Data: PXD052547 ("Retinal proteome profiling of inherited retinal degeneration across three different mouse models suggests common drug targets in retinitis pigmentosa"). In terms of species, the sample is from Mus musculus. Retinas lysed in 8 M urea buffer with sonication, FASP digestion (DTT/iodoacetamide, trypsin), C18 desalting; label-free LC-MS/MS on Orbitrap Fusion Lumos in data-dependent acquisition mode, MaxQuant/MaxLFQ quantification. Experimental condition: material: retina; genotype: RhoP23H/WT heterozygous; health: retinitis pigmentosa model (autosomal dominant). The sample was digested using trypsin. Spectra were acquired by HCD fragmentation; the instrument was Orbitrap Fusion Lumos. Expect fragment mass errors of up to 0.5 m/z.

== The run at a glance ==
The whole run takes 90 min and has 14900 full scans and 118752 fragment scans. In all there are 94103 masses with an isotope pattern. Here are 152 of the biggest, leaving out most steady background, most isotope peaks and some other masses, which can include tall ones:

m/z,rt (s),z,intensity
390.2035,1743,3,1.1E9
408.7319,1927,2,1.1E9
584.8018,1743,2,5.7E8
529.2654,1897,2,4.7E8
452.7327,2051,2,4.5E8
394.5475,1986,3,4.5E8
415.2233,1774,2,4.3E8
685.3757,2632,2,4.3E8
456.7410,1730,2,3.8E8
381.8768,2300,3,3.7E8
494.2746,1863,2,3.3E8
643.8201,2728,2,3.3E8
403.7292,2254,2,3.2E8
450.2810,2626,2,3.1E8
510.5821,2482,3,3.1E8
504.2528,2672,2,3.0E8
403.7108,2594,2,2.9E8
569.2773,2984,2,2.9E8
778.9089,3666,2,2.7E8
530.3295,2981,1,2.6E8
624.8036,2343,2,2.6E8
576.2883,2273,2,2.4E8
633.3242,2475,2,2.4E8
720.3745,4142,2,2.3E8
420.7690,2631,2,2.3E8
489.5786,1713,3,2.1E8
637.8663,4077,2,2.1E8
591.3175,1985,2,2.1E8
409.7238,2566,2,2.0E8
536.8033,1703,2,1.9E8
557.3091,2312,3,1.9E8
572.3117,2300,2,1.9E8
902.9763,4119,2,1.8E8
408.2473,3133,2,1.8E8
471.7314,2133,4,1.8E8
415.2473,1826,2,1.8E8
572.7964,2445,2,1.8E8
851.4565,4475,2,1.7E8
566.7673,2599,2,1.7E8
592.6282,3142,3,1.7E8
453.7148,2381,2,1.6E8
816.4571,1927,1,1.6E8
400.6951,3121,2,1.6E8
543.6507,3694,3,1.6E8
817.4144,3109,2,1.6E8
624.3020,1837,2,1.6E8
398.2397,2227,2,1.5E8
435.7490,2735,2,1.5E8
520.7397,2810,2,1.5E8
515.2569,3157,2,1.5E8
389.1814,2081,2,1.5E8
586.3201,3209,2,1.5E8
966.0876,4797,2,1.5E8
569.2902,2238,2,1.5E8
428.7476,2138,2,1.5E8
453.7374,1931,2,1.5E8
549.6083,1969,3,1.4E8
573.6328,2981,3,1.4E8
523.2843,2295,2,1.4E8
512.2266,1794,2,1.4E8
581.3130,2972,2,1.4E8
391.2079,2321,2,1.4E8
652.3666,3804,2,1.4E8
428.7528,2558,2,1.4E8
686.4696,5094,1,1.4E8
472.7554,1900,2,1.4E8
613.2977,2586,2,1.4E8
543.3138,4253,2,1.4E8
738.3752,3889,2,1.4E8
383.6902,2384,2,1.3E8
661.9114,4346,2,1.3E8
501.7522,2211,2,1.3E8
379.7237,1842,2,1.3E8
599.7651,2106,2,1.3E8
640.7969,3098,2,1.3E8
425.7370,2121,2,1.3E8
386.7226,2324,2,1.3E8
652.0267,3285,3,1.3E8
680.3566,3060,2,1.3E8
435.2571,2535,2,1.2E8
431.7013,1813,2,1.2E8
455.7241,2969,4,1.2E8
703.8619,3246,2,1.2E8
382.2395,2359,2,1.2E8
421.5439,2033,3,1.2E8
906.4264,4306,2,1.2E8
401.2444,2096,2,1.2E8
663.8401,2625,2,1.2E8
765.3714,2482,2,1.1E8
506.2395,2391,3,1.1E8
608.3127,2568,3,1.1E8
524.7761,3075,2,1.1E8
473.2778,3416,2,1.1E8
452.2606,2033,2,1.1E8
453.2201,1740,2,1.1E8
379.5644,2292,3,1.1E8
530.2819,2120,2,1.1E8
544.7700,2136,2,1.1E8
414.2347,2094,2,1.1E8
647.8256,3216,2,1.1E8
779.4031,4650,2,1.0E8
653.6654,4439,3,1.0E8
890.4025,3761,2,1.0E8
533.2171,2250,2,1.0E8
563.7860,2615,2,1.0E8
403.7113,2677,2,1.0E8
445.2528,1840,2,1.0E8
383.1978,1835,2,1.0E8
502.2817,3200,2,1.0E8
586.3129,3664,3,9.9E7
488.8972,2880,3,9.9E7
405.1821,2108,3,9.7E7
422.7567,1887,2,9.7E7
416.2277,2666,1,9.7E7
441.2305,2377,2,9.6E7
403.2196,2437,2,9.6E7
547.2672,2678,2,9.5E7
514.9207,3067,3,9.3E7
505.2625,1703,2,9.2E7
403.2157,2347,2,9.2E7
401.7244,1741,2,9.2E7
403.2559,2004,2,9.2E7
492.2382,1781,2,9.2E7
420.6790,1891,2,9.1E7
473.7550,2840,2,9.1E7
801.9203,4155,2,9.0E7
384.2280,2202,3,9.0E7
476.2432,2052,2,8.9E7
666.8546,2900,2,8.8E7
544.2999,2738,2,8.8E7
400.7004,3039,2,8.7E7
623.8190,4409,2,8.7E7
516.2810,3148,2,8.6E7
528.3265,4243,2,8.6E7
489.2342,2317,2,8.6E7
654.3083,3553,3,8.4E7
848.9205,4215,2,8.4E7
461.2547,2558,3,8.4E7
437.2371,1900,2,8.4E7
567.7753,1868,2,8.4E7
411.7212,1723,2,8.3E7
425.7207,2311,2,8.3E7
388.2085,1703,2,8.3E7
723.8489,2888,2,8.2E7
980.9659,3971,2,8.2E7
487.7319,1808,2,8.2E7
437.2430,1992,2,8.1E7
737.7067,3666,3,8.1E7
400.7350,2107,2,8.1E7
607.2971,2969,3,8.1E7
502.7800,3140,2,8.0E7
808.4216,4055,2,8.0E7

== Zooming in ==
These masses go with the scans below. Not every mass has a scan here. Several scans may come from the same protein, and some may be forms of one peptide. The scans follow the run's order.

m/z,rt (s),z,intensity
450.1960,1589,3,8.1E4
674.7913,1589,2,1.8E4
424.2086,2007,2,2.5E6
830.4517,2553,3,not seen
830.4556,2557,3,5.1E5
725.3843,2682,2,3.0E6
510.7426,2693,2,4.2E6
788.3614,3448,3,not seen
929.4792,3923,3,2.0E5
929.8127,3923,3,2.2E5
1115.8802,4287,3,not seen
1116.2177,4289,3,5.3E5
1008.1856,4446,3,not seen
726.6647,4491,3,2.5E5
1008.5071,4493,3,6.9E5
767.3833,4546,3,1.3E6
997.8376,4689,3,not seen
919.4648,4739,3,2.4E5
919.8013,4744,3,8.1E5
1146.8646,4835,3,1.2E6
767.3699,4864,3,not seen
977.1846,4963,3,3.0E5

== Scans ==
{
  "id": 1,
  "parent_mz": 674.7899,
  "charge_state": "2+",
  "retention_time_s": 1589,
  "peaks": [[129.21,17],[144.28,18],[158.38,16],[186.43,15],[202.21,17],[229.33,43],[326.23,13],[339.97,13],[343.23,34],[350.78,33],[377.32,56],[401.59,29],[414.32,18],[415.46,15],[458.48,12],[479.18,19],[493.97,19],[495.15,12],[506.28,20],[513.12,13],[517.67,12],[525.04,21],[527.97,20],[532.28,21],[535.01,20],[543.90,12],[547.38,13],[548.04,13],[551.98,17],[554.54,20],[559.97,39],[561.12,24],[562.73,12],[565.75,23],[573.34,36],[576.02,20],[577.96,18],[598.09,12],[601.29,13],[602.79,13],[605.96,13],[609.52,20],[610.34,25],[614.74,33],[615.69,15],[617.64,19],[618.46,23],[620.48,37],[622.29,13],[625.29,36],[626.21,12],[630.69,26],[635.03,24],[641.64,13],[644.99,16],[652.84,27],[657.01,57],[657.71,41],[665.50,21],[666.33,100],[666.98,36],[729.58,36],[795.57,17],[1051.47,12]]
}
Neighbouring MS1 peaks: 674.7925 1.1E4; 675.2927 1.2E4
Plausible peptides:
* NNNADAEDKSDR: 95%
From: Polyglutamine-binding protein 1 (Pqbp1, Q91VJ5)
Assigned peaks:
- y3, 377.32
- b2, 229.33
- y5, 620.48
- b7, 729.58
- b3, 343.23
- b4, 414.32
- b3-NH3, 326.23

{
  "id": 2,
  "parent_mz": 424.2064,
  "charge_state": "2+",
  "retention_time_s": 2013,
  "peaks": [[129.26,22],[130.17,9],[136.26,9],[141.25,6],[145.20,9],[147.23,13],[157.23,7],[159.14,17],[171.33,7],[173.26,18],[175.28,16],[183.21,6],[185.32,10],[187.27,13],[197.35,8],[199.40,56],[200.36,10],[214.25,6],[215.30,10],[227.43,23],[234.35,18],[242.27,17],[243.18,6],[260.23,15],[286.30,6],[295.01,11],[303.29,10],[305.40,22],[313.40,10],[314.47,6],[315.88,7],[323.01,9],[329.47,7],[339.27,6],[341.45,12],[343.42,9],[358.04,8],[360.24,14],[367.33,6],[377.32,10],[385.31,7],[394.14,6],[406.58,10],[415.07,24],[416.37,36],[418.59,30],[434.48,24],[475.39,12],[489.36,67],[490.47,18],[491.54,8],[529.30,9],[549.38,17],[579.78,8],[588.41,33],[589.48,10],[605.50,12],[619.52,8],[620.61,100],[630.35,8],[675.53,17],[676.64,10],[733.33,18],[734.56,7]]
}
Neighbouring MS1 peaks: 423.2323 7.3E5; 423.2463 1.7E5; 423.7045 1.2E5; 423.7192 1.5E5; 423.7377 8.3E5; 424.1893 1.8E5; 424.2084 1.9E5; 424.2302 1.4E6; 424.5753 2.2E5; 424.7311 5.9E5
Plausible peptides:
* EIDDDIK: 40%
* ELNMGQR: 30%
* another sequence or form: 30%
From: F-box only protein 48 (Fbxo48, Q8CAT8), if the peptide is right
Assigned peaks, taking the likeliest candidate:
- b5, 588.41
- y1-H2O, 129.26
- y2-H2O, 242.27
- y2, 260.23
- y1, 147.23
- y5, 605.50
- y5^2, 303.29
- b5 13C, 589.48
- a2, 215.30

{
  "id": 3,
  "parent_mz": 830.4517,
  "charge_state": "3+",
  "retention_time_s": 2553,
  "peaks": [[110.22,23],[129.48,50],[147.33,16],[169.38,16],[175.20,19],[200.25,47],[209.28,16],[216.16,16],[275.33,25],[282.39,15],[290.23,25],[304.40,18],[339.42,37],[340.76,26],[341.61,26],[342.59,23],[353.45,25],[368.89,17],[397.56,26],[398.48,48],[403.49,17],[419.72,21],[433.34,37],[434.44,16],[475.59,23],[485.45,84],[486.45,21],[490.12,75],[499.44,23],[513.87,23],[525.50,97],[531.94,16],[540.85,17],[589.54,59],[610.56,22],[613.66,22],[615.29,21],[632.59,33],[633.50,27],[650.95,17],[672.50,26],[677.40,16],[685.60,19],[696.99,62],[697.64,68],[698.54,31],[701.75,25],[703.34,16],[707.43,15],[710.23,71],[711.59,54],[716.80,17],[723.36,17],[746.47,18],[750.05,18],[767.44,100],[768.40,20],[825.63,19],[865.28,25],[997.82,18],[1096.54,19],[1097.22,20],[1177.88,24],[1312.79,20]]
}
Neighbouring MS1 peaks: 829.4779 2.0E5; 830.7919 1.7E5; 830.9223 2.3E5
Plausible peptides:
* SPRPTSAPAIAQSQVTEGPGAPIKK isolated at M+1: 65%
* SPRPTSAPAIAQSQ[Deamidated]VTEGPGAPIKK: 20%
* another sequence or form: 15%
From: Protein 4.1 (Epb41, P48193)
Assigned peaks, taking the likeliest candidate:
- y8, 767.44
- b11^2, 525.50
- y4, 485.45
- b10^2, 490.12
- y7, 710.23
- b14^2, 696.99
- b12^2, 589.54
- b9^2, 433.34
- b13^2, 632.59
- y2, 275.33
- y10^2, 499.44
- y4 13C, 486.45
- y8 13C, 768.40
- y11, 1096.54
- b15^2, 746.47
- y10, 997.82
- y20^3, 650.95
- y1, 147.33

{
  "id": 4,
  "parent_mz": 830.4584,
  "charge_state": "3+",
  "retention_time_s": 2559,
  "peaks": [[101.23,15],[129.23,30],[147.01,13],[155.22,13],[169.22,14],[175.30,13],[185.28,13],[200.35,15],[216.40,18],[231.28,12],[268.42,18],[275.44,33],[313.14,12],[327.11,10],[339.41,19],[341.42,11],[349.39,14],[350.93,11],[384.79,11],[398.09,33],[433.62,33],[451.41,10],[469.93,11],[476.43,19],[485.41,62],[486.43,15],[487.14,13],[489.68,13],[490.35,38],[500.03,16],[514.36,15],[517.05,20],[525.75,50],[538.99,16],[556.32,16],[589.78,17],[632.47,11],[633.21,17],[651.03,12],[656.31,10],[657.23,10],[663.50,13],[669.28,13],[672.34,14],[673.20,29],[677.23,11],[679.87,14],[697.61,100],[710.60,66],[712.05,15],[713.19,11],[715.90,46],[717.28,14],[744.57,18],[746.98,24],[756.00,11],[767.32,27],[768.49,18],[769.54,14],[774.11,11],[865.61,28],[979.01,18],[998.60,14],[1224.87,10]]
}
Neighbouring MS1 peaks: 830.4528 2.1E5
Plausible peptides:
* SPRPTSAPAIAQSQVTEGPGAPIKK isolated at M+1: 85%
* another sequence or form: 15%
From: Protein 4.1 (Epb41, P48193)
Assigned peaks:
- y7, 710.60
- y4, 485.41
- b11^2, 525.75
- b9^2, 433.62
- y2, 275.44
- b8^2, 398.09
- y1-H2O, 129.23
- b9, 865.61
- b12^2, 589.78
- b13^2, 633.21
- y5, 556.32
- y4 13C, 486.43
- b7^2, 349.39
- b2, 185.28
- y20^3, 651.03
- y15^2, 756.00
- b3, 341.42
- y12, 1224.87

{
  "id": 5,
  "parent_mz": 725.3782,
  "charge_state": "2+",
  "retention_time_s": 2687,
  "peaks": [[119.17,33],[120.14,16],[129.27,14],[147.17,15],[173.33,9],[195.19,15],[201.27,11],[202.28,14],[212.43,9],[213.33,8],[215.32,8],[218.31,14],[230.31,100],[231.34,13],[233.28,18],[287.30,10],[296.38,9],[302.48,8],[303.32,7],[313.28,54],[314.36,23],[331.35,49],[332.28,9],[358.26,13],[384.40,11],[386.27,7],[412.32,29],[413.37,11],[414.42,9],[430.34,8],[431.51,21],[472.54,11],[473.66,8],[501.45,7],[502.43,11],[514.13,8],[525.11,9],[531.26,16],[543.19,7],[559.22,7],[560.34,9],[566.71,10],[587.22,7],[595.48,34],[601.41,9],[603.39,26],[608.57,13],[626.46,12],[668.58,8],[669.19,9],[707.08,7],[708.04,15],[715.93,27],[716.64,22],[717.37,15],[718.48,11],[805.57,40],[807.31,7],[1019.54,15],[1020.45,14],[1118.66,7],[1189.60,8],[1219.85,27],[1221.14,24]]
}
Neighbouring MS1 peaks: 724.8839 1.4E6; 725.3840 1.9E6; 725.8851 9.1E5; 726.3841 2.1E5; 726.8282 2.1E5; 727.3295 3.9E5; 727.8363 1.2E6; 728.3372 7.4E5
Plausible peptides:
* TQTVTISDTANAVK isolated at M+1: 90%
From: Protein 4.1 (Epb41, P48193)
Assigned peaks:
- b2, 230.31
- b3-H2O, 313.28
- b3, 331.35
- y8, 805.57
- b4-H2O, 412.32
- y12, 1219.85
- p-H2O^2, 715.93
- y6, 603.39
- y4, 431.51
- b5, 531.26
- y10, 1019.54
- y1, 147.17
- y1-H2O, 129.27
- a2, 202.28
- b6-H2O, 626.46
- y5, 502.43
- b2-H2O, 212.43
- b4, 430.34
- y10-H2O^2, 501.45
- y11, 1118.66

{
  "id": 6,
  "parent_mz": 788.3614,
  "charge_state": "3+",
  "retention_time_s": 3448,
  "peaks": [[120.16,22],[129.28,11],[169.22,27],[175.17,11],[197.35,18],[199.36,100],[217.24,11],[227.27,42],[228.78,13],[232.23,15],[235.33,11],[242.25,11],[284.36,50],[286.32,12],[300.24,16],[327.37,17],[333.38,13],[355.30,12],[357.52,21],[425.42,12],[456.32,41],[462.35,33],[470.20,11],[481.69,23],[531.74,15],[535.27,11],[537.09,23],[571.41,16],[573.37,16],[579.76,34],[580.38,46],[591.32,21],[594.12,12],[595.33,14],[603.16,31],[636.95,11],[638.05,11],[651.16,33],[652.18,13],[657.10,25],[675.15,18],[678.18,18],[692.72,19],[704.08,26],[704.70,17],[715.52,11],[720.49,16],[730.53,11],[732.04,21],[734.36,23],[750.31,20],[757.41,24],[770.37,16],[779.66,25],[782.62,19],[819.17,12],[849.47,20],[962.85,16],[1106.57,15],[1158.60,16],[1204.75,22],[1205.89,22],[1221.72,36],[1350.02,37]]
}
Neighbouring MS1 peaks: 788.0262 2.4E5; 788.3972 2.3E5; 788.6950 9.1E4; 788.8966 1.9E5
Plausible peptides:
* DSFDDRGPSLNPVLDYDHGSR isolated at M+1: 85%
* another sequence or form: 15%
From: Matrin-3 (Matr3, Q8K310)
Assigned peaks:
- y4, 456.32
- y10^2, 579.76
- b12^2, 651.16
- b11^2, 603.16
- b14^2, 757.41
- y6, 734.36
- b11, 1204.75
- Imm-F, 120.16
- y7, 849.47
- y10, 1158.60
- y5, 571.41
- y16^3, 595.33
- y4^2, 228.78
- y5^2, 286.32
- y11^2, 636.95
- y1, 175.17

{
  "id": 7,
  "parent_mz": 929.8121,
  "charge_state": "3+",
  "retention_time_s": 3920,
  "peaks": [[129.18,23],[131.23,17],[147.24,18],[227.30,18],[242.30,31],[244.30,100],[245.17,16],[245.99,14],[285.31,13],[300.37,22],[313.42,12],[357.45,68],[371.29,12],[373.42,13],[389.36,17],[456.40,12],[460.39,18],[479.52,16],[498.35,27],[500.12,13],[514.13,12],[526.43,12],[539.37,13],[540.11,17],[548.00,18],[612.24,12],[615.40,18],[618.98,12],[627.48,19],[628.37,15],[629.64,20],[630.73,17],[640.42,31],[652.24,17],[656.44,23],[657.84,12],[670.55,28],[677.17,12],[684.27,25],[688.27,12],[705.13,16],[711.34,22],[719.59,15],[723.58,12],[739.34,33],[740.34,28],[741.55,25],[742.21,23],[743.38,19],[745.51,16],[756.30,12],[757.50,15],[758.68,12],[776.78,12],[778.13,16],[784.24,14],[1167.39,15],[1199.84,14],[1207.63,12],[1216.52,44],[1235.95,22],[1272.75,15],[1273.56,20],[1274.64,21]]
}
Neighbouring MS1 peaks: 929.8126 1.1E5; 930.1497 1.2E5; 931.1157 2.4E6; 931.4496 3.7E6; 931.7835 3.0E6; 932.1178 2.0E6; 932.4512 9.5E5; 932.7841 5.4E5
Plausible peptides:
* IQFHNVKPEC[Carbamidomethyl]LDAYNSLTEAVLPK isolated at M+1: 70%
* IQFHNVKPEC[Carbamidomethyl]LDAYN[Deamidated]SLTEAVLPK: 15%
* another sequence or form: 15%
From: Protein NipSnap homolog 1 (Nipsnap1, O55125)
Assigned peaks, taking the likeliest candidate:
- y2, 244.30
- y3, 357.45
- b6, 739.34
- b5, 640.42
- b2, 242.30
- b11^2, 684.27
- y1-H2O, 129.18
- y6, 656.44
- y13^2 or b18^3, 711.34
- y22^2, 1273.56
- b10^2, 627.48
- y1, 147.24
- y2-NH3, 227.30
- b3, 389.36
- b20^3, 778.13
- y9^2, 479.52
- y7, 757.50
- y21^2, 1199.84
- b3-H2O, 371.29
- y4, 456.40
- b4, 526.43

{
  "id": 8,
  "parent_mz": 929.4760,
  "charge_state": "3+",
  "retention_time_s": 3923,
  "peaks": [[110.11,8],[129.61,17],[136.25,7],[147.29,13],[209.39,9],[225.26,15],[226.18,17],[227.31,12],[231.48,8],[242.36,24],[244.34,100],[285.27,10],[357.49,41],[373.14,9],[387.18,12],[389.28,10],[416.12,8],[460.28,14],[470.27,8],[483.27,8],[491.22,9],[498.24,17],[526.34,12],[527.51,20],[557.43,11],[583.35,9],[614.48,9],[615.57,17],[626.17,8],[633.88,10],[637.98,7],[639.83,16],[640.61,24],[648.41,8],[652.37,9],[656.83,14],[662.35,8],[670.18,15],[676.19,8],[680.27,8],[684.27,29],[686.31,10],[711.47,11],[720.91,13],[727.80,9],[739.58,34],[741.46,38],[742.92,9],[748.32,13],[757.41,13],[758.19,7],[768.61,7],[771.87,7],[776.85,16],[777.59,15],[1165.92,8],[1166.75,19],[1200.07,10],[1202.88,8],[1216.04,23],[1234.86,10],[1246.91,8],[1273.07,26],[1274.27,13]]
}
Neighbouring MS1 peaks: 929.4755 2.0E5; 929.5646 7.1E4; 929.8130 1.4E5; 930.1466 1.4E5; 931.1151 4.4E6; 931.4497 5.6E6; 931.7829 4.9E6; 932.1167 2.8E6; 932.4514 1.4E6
Plausible peptides:
* IQFHNVKPEC[Carbamidomethyl]LDAYNSLTEAVLPK: 99%
From: Protein NipSnap homolog 1 (Nipsnap1, O55125)
Assigned peaks:
- y2, 244.34
- y3, 357.49
- b12^2, 741.46
- b6, 739.58
- b11^2, 684.27
- b2, 242.36
- b5, 640.61
- b21^2, 1216.04
- y5, 527.51
- b2-NH3, 225.26
- y7, 757.41
- y1, 147.29
- b4, 526.34
- b3, 389.28
- y11, 1234.86
- y21^2, 1200.07
- b8^2, 483.27
- Imm-H, 110.11
- Imm-Y, 136.25

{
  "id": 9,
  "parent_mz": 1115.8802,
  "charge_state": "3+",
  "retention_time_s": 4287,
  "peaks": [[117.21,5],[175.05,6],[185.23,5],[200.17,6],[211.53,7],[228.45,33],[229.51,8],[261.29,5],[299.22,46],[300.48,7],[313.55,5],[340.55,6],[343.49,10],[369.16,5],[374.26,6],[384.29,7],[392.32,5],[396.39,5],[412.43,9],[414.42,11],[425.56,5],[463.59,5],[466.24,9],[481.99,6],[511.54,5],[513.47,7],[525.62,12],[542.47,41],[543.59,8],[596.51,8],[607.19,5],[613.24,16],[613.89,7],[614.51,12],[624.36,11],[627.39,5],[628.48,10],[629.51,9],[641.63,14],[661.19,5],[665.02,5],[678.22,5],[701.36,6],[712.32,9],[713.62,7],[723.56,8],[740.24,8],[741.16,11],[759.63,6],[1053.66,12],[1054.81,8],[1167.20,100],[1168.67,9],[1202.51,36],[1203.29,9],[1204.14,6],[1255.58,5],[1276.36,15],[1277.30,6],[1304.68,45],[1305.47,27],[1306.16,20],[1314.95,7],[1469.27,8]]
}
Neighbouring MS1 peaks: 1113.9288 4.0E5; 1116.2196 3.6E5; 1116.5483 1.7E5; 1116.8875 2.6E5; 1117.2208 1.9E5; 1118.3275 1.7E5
Plausible peptides:
* VQALNDVGFAPEPAAVMGHSGEDLPMVAPGNVR: 90%
From: Neuronal cell adhesion molecule (Nrcam, Q810U4)
Assigned peaks:
- b3, 299.22
- y5, 542.47
- b2, 228.45
- y6, 613.24
- b6, 641.63
- y10, 1053.66
- b6-NH3, 624.36
- b15^2, 741.16
- y7, 712.32
- b4, 412.43
- y11, 1168.67
- y5 13C, 543.59
- y6-NH3, 596.51
- y10 13C, 1054.81
- b7-NH3, 723.56
- a4, 384.29
- y1, 175.05
- a2, 200.17

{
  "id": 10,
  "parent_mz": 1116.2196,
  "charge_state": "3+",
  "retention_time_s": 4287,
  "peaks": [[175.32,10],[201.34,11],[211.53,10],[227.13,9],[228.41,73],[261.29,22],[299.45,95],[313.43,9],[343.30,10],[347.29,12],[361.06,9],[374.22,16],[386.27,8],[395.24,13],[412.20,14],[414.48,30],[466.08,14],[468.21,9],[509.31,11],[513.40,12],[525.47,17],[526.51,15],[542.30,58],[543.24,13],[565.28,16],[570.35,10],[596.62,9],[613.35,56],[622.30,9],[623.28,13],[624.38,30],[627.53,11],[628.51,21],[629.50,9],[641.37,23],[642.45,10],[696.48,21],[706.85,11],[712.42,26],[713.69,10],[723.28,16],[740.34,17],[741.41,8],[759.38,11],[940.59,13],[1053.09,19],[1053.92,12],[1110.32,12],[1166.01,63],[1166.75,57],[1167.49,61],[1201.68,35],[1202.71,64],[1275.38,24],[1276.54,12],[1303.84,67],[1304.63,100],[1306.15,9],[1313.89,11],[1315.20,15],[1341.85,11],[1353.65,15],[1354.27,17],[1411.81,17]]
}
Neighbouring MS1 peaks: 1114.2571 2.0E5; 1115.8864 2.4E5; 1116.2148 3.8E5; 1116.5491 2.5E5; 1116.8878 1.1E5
Plausible peptides:
* VQALNDVGFAPEPAAVMGHSGEDLPMVAPGNVR isolated at M+1: 90%
From: Neuronal cell adhesion molecule (Nrcam, Q810U4)
Assigned peaks:
- y26^2, 1303.84
- y23^2, 1166.01
- y5, 542.30
- y6, 613.35
- y24^2, 1201.68
- b6-NH3, 624.38
- y7, 712.42
- y25^2, 1275.38
- b6, 641.37
- y21^2, 1053.09
- b7, 740.34
- b7-NH3, 723.28
- y27^2, 1353.65
- b4, 412.20
- y5 13C, 543.24
- y9, 940.59
- b4-NH3, 395.24
- b6-H2O, 623.28
- b5-NH3, 509.31
- b6 13C, 642.45
- y1, 175.32
- b7 13C, 741.41

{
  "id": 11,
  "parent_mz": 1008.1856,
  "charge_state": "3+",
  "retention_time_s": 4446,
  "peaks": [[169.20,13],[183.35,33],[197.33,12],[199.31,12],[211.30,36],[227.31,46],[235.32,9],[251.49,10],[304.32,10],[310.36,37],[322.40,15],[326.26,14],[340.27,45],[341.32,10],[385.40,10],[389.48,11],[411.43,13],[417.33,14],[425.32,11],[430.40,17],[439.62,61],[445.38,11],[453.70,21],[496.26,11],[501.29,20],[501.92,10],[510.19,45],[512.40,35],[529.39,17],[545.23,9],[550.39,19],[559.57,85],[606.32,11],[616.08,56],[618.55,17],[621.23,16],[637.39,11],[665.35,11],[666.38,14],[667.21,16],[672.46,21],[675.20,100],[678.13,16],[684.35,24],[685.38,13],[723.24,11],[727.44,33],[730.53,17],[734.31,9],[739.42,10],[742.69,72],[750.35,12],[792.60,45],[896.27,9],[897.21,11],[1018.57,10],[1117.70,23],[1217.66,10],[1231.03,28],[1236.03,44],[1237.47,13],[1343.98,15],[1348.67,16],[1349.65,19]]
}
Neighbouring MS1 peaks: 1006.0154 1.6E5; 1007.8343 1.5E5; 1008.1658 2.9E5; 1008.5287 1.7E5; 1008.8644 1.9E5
Plausible peptides:
* IIITEDGEFKALQEWILETDGVSLM[Oxidation]R: 90%
From: DNA-directed RNA polymerase II subunit RPB1 (Polr2a, P08775)
Assigned peaks:
- b7, 742.69
- b2, 227.31
- b3, 340.27
- y9^2, 512.40
- y5, 621.23
- y2 or b3-H2O, 322.40
- y3-H2O, 417.33
- a2, 199.31
- b9, 1018.57
- y2-H2O, 304.32
- b11, 1217.66

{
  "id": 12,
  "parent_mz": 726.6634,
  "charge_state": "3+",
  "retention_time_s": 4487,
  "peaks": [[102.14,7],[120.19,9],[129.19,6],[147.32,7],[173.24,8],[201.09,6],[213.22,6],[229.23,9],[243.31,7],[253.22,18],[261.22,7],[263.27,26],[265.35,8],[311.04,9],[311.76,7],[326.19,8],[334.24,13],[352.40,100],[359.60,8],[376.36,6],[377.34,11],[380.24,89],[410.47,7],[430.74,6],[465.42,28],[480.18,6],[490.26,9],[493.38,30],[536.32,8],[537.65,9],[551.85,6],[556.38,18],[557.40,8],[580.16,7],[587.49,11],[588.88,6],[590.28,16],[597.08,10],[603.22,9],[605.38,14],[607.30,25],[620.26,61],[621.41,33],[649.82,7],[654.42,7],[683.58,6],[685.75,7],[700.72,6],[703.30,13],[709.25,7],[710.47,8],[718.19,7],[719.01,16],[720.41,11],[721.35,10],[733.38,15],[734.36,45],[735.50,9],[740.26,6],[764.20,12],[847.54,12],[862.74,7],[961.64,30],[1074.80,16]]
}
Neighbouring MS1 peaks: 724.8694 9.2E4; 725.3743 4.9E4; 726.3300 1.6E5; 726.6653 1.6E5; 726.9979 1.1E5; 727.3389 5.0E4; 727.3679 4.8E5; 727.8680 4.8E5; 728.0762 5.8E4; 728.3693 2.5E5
Plausible peptides:
* EYFGGFGEVESIELPM[Oxidation]DNK isolated at M+1: 40%
* DFNM[Oxidation]TGWAYKTIEDDDLK: 25%
* another sequence or form: 35%
From: Heterogeneous nuclear ribonucleoprotein D0 (Hnrnpd, Q60668), if the peptide is right
Assigned peaks, taking the likeliest candidate:
- y5, 620.26
- b9^2, 493.38
- y6, 733.38
- p-H2O^3, 720.41
- y10-H2O^2, 587.49
- Imm-F, 120.19
- y5-NH3, 603.22
- y12^2, 710.47
- b5-H2O, 536.32
- a1, 102.14
- y2, 261.22
- b7-H2O, 740.26
- y3, 376.36
- y1-H2O, 129.19

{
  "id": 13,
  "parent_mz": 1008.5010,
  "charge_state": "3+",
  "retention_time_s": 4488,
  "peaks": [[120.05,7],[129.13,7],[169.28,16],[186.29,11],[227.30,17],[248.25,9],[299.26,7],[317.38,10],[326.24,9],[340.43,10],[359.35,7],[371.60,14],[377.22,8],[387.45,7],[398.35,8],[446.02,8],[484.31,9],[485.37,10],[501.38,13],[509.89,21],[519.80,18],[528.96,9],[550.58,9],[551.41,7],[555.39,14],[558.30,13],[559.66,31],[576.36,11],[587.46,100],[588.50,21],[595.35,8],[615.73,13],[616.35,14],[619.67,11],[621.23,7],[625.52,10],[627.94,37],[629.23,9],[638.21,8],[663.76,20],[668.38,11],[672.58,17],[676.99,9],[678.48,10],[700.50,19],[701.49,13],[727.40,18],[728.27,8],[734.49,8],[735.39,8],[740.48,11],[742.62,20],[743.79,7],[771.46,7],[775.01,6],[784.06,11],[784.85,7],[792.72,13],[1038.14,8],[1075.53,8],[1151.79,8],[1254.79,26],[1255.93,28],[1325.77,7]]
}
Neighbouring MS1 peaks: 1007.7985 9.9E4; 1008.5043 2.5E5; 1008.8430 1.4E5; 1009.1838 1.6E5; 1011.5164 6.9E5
Plausible peptides:
* NADLHSGTELIVDN[Deamidated]SMAPASDLALPLETK: 65%
* NADLHSGTELIVDNSMAPASDLALPLETK isolated at M+1: 25%
From: Microtubule-associated protein 4 (Map4, P27546)
Assigned peaks, taking the likeliest candidate:
- y5, 587.46
- y12^2, 627.94
- y12, 1254.79
- y5 13C, 588.50
- y13^2, 663.76
- y6, 700.50
- b10^2, 519.80
- b2, 186.29
- b11^2, 576.36
- y2, 248.25
- y3, 377.22
- b11, 1151.79
- b6, 638.21
- b6-NH3, 621.23
- y7, 771.46
- y3-H2O, 359.35
- y13, 1325.77
- y1-H2O, 129.13

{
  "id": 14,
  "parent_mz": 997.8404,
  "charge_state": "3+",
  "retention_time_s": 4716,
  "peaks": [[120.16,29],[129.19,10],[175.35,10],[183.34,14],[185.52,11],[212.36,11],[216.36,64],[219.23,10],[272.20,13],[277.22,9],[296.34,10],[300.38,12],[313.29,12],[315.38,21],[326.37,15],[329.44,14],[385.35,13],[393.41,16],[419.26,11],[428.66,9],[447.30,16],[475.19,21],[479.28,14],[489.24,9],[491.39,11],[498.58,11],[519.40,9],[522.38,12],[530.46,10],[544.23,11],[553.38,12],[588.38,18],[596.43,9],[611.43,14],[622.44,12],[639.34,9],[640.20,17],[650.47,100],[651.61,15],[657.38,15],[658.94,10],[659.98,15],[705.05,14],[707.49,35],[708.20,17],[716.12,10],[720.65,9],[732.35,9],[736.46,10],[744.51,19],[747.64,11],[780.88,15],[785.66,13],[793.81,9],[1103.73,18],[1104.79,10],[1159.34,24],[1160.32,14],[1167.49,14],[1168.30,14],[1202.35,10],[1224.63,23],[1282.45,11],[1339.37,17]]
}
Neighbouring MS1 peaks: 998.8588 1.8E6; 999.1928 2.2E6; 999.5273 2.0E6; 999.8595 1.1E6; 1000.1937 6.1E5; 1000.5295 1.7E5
Plausible peptides:
* SQVNDLQATFSGIHSFQDLSAGVLAQTR isolated at M+1: 85%
* another sequence or form: 15%
From: Perilipin-3 (Plin3, Q9DBG5)
Assigned peaks:
- b2, 216.36
- Imm-F, 120.16
- y23^2, 1224.63
- y4, 475.19
- b3, 315.38
- y7, 744.51
- y5, 588.38
- y21^2, 1103.73
- b6, 657.38
- b5 or y15^3, 544.23
- y1, 175.35
- b23^2, 1202.35
- b15^2, 793.81
- b6-H2O, 639.34

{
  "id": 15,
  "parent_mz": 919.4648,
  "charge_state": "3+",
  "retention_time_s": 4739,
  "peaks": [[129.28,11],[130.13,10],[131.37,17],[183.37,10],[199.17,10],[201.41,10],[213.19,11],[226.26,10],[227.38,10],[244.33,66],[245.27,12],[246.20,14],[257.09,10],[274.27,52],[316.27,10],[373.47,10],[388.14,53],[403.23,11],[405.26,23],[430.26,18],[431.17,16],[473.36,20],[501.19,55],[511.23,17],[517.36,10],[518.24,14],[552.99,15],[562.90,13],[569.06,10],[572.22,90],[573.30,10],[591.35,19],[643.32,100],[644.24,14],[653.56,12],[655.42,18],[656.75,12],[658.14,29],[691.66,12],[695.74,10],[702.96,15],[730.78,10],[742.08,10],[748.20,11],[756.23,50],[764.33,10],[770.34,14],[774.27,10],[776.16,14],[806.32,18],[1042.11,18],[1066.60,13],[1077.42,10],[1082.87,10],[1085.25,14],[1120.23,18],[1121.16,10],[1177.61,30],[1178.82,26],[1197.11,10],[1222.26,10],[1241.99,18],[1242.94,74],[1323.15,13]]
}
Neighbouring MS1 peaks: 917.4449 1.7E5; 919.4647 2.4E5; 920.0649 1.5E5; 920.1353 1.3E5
Plausible peptides:
* IC[Carbamidomethyl]EDSAEILDSDVLDRPLNIMIPK: 90%
From: Transportin-1 (Tnpo1, Q8BFY9)
Assigned peaks:
- y2, 244.33
- b2, 274.27
- y21^2, 1177.61
- y20^2, 1120.23
- y14^2, 806.32
- y22^2, 1241.99
- y11^2, 655.42
- a2, 246.20
- b4, 518.24
- b3, 403.23

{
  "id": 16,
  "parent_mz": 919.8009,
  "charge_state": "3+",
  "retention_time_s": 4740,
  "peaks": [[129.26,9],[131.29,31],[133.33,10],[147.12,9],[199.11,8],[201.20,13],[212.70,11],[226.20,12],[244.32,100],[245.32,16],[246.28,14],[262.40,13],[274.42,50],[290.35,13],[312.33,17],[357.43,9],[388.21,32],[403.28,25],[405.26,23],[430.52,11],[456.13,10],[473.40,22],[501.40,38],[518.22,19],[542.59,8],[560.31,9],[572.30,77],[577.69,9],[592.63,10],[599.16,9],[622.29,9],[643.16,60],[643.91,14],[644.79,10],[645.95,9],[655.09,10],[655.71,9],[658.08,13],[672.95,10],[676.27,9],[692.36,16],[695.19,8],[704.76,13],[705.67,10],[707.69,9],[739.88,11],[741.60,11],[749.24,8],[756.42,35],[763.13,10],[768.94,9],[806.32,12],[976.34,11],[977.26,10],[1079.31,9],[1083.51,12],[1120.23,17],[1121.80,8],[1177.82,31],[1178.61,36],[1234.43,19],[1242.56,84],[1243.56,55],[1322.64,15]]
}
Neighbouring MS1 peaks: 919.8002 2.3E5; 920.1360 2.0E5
Plausible peptides:
* IC[Carbamidomethyl]EDSAEILDSDVLDRPLNIMIPK isolated at M+1: 50%
* IC[Carbamidomethyl]EDSAEILDSDVLDRPLN[Deamidated]IMIPK: 35%
From: Transportin-1 (Tnpo1, Q8BFY9)
Assigned peaks, taking the likeliest candidate:
- y2, 244.32
- y22^2, 1242.56
- b2, 274.42
- y21^2, 1177.82
- b3, 403.28
- b4, 518.22
- y20^2, 1120.23
- y23^2, 1322.64
- y2-H2O, 226.20
- y14^2, 806.32
- y3, 357.43
- y11^2, 655.71
- b6, 676.27
- y10^2, 599.16
- y1-H2O, 129.26
- y1, 147.12

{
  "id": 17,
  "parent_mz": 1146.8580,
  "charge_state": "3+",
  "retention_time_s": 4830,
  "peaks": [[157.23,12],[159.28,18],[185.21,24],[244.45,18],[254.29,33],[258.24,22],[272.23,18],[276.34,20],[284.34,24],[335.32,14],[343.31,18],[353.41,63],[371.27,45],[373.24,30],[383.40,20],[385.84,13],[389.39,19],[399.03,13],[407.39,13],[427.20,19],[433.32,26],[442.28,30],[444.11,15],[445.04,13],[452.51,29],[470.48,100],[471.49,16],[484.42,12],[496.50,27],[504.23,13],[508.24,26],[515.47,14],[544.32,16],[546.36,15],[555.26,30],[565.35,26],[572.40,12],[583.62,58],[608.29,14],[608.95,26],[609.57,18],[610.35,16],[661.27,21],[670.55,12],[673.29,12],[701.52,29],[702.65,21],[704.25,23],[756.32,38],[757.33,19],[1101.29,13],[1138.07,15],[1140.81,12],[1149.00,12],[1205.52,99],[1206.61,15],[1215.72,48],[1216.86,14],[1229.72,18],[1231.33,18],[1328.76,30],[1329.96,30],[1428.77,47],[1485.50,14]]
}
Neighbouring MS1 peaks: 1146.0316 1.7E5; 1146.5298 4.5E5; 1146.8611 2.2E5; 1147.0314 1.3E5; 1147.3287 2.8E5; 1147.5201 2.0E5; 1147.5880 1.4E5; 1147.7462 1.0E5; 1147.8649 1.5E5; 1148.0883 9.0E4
Plausible peptides: unknown

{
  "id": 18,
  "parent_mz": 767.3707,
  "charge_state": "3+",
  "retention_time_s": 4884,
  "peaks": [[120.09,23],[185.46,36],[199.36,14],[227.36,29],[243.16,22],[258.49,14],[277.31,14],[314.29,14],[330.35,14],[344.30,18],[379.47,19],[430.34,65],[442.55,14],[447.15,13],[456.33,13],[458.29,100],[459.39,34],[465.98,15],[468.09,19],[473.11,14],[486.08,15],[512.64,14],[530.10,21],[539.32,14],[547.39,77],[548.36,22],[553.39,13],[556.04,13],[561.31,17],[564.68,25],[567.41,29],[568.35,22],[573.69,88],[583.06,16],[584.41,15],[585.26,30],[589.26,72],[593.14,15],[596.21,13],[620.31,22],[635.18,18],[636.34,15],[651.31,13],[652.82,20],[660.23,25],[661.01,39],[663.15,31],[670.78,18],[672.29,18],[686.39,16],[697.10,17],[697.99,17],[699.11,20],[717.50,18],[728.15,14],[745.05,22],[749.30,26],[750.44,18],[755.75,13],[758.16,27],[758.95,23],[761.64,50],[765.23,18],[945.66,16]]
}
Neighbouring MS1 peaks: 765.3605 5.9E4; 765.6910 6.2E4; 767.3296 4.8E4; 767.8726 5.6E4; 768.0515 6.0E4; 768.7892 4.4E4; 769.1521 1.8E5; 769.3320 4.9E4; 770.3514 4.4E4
Plausible peptides: not identified

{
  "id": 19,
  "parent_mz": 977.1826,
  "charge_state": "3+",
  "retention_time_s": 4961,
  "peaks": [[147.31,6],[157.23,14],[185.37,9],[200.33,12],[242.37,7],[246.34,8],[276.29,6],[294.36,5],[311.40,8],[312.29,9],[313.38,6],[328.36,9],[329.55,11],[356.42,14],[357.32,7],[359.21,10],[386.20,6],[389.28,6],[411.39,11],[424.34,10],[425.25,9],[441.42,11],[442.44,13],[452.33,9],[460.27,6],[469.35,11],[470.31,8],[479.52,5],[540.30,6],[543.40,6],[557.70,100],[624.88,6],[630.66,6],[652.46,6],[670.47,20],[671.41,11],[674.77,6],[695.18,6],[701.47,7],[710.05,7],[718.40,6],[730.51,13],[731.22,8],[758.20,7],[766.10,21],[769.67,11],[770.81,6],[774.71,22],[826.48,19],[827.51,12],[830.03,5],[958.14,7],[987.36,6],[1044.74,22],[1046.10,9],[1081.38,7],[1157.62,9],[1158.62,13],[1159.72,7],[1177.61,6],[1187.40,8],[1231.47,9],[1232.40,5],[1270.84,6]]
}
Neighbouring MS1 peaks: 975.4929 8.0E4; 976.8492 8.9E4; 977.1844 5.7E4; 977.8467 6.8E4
Plausible peptides:
* ALGNIC[Carbamidomethyl]YDSHSLQAQLISMGVIPTLVK isolated at M+1: 70%
* ALGN[Deamidated]IC[Carbamidomethyl]YDSHSLQAQLISMGVIPTLVK: 5%
* ALGNIC[Carbamidomethyl]YDSHSLQAQ[Deamidated]LISMGVIPTLVK: 5%
* another sequence or form: 20%
From: a variant or close relative of Rap1 GTPase-GDP dissociation stimulator 1 (Rap1gds1, E9Q912)
Assigned peaks, taking the likeliest candidate:
- y5, 557.70
- y10, 1044.74
- b14^2, 766.10
- y6, 670.47
- y8, 826.48
- b4, 356.42
- a2, 157.23
- y4-H2O, 442.44
- b13^2, 730.51
- y8 13C, 827.51
- y6 13C, 671.41
- b5, 469.35
- y7, 769.67
- a5, 441.42
- y3, 359.21
- b2, 185.37
- b5-NH3, 452.33
- y11, 1157.62
- a4, 328.36
- y2, 246.34
- b3, 242.37
- y1, 147.31
- y4, 460.27
- y12, 1270.84
- y6-H2O, 652.46
- y7 13C, 770.81
- y9^2, 479.52
- b15^2, 830.03

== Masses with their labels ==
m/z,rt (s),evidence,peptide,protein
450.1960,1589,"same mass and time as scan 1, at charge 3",NNNADAEDKSDR,Pqbp1
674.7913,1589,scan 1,NNNADAEDKSDR,Pqbp1
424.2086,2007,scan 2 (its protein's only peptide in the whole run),EIDDDIK (only a guess),"Fbxo48, if the peptide is right (rests on one peptide)"
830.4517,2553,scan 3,SPRPTSAPAIAQSQVTEGPGAPIKK isolated at M+1 (uncertain),Epb41
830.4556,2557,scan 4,SPRPTSAPAIAQSQVTEGPGAPIKK isolated at M+1,Epb41
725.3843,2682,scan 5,TQTVTISDTANAVK isolated at M+1,Epb41
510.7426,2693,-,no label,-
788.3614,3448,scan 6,DSFDDRGPSLNPVLDYDHGSR isolated at M+1,Matr3
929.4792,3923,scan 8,IQFHNVKPEC[Carbamidomethyl]LDAYNSLTEAVLPK,Nipsnap1
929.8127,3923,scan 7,IQFHNVKPEC[Carbamidomethyl]LDAYNSLTEAVLPK isolated at M+1 (uncertain),Nipsnap1
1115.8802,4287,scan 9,VQALNDVGFAPEPAAVMGHSGEDLPMVAPGNVR,Nrcam
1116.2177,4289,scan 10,VQALNDVGFAPEPAAVMGHSGEDLPMVAPGNVR isolated at M+1,Nrcam
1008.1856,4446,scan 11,IIITEDGEFKALQEWILETDGVSLM[Oxidation]R,Polr2a
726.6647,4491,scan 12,EYFGGFGEVESIELPM[Oxidation]DNK isolated at M+1 (only a guess),"Hnrnpd, if the peptide is right"
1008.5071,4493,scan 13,NADLHSGTELIVDN[Deamidated]SMAPASDLALPLETK (uncertain),Map4
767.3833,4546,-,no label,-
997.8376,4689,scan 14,SQVNDLQATFSGIHSFQDLSAGVLAQTR isolated at M+1,Plin3
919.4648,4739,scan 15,IC[Carbamidomethyl]EDSAEILDSDVLDRPLNIMIPK,Tnpo1
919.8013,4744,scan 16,IC[Carbamidomethyl]EDSAEILDSDVLDRPLNIMIPK isolated at M+1 (modification uncertain),Tnpo1
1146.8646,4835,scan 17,no label,-
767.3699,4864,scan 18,no label,-
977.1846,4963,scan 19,ALGNIC[Carbamidomethyl]YDSHSLQAQLISMGVIPTLVK isolated at M+1 (modification uncertain),a variant or close relative of Rap1gds1

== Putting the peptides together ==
- Scans 3, 4 and 5: 2 peptides of Protein 4.1 (Epb41, P48193). These scans cover residues 556-580 and 728-741 of its 858 residues.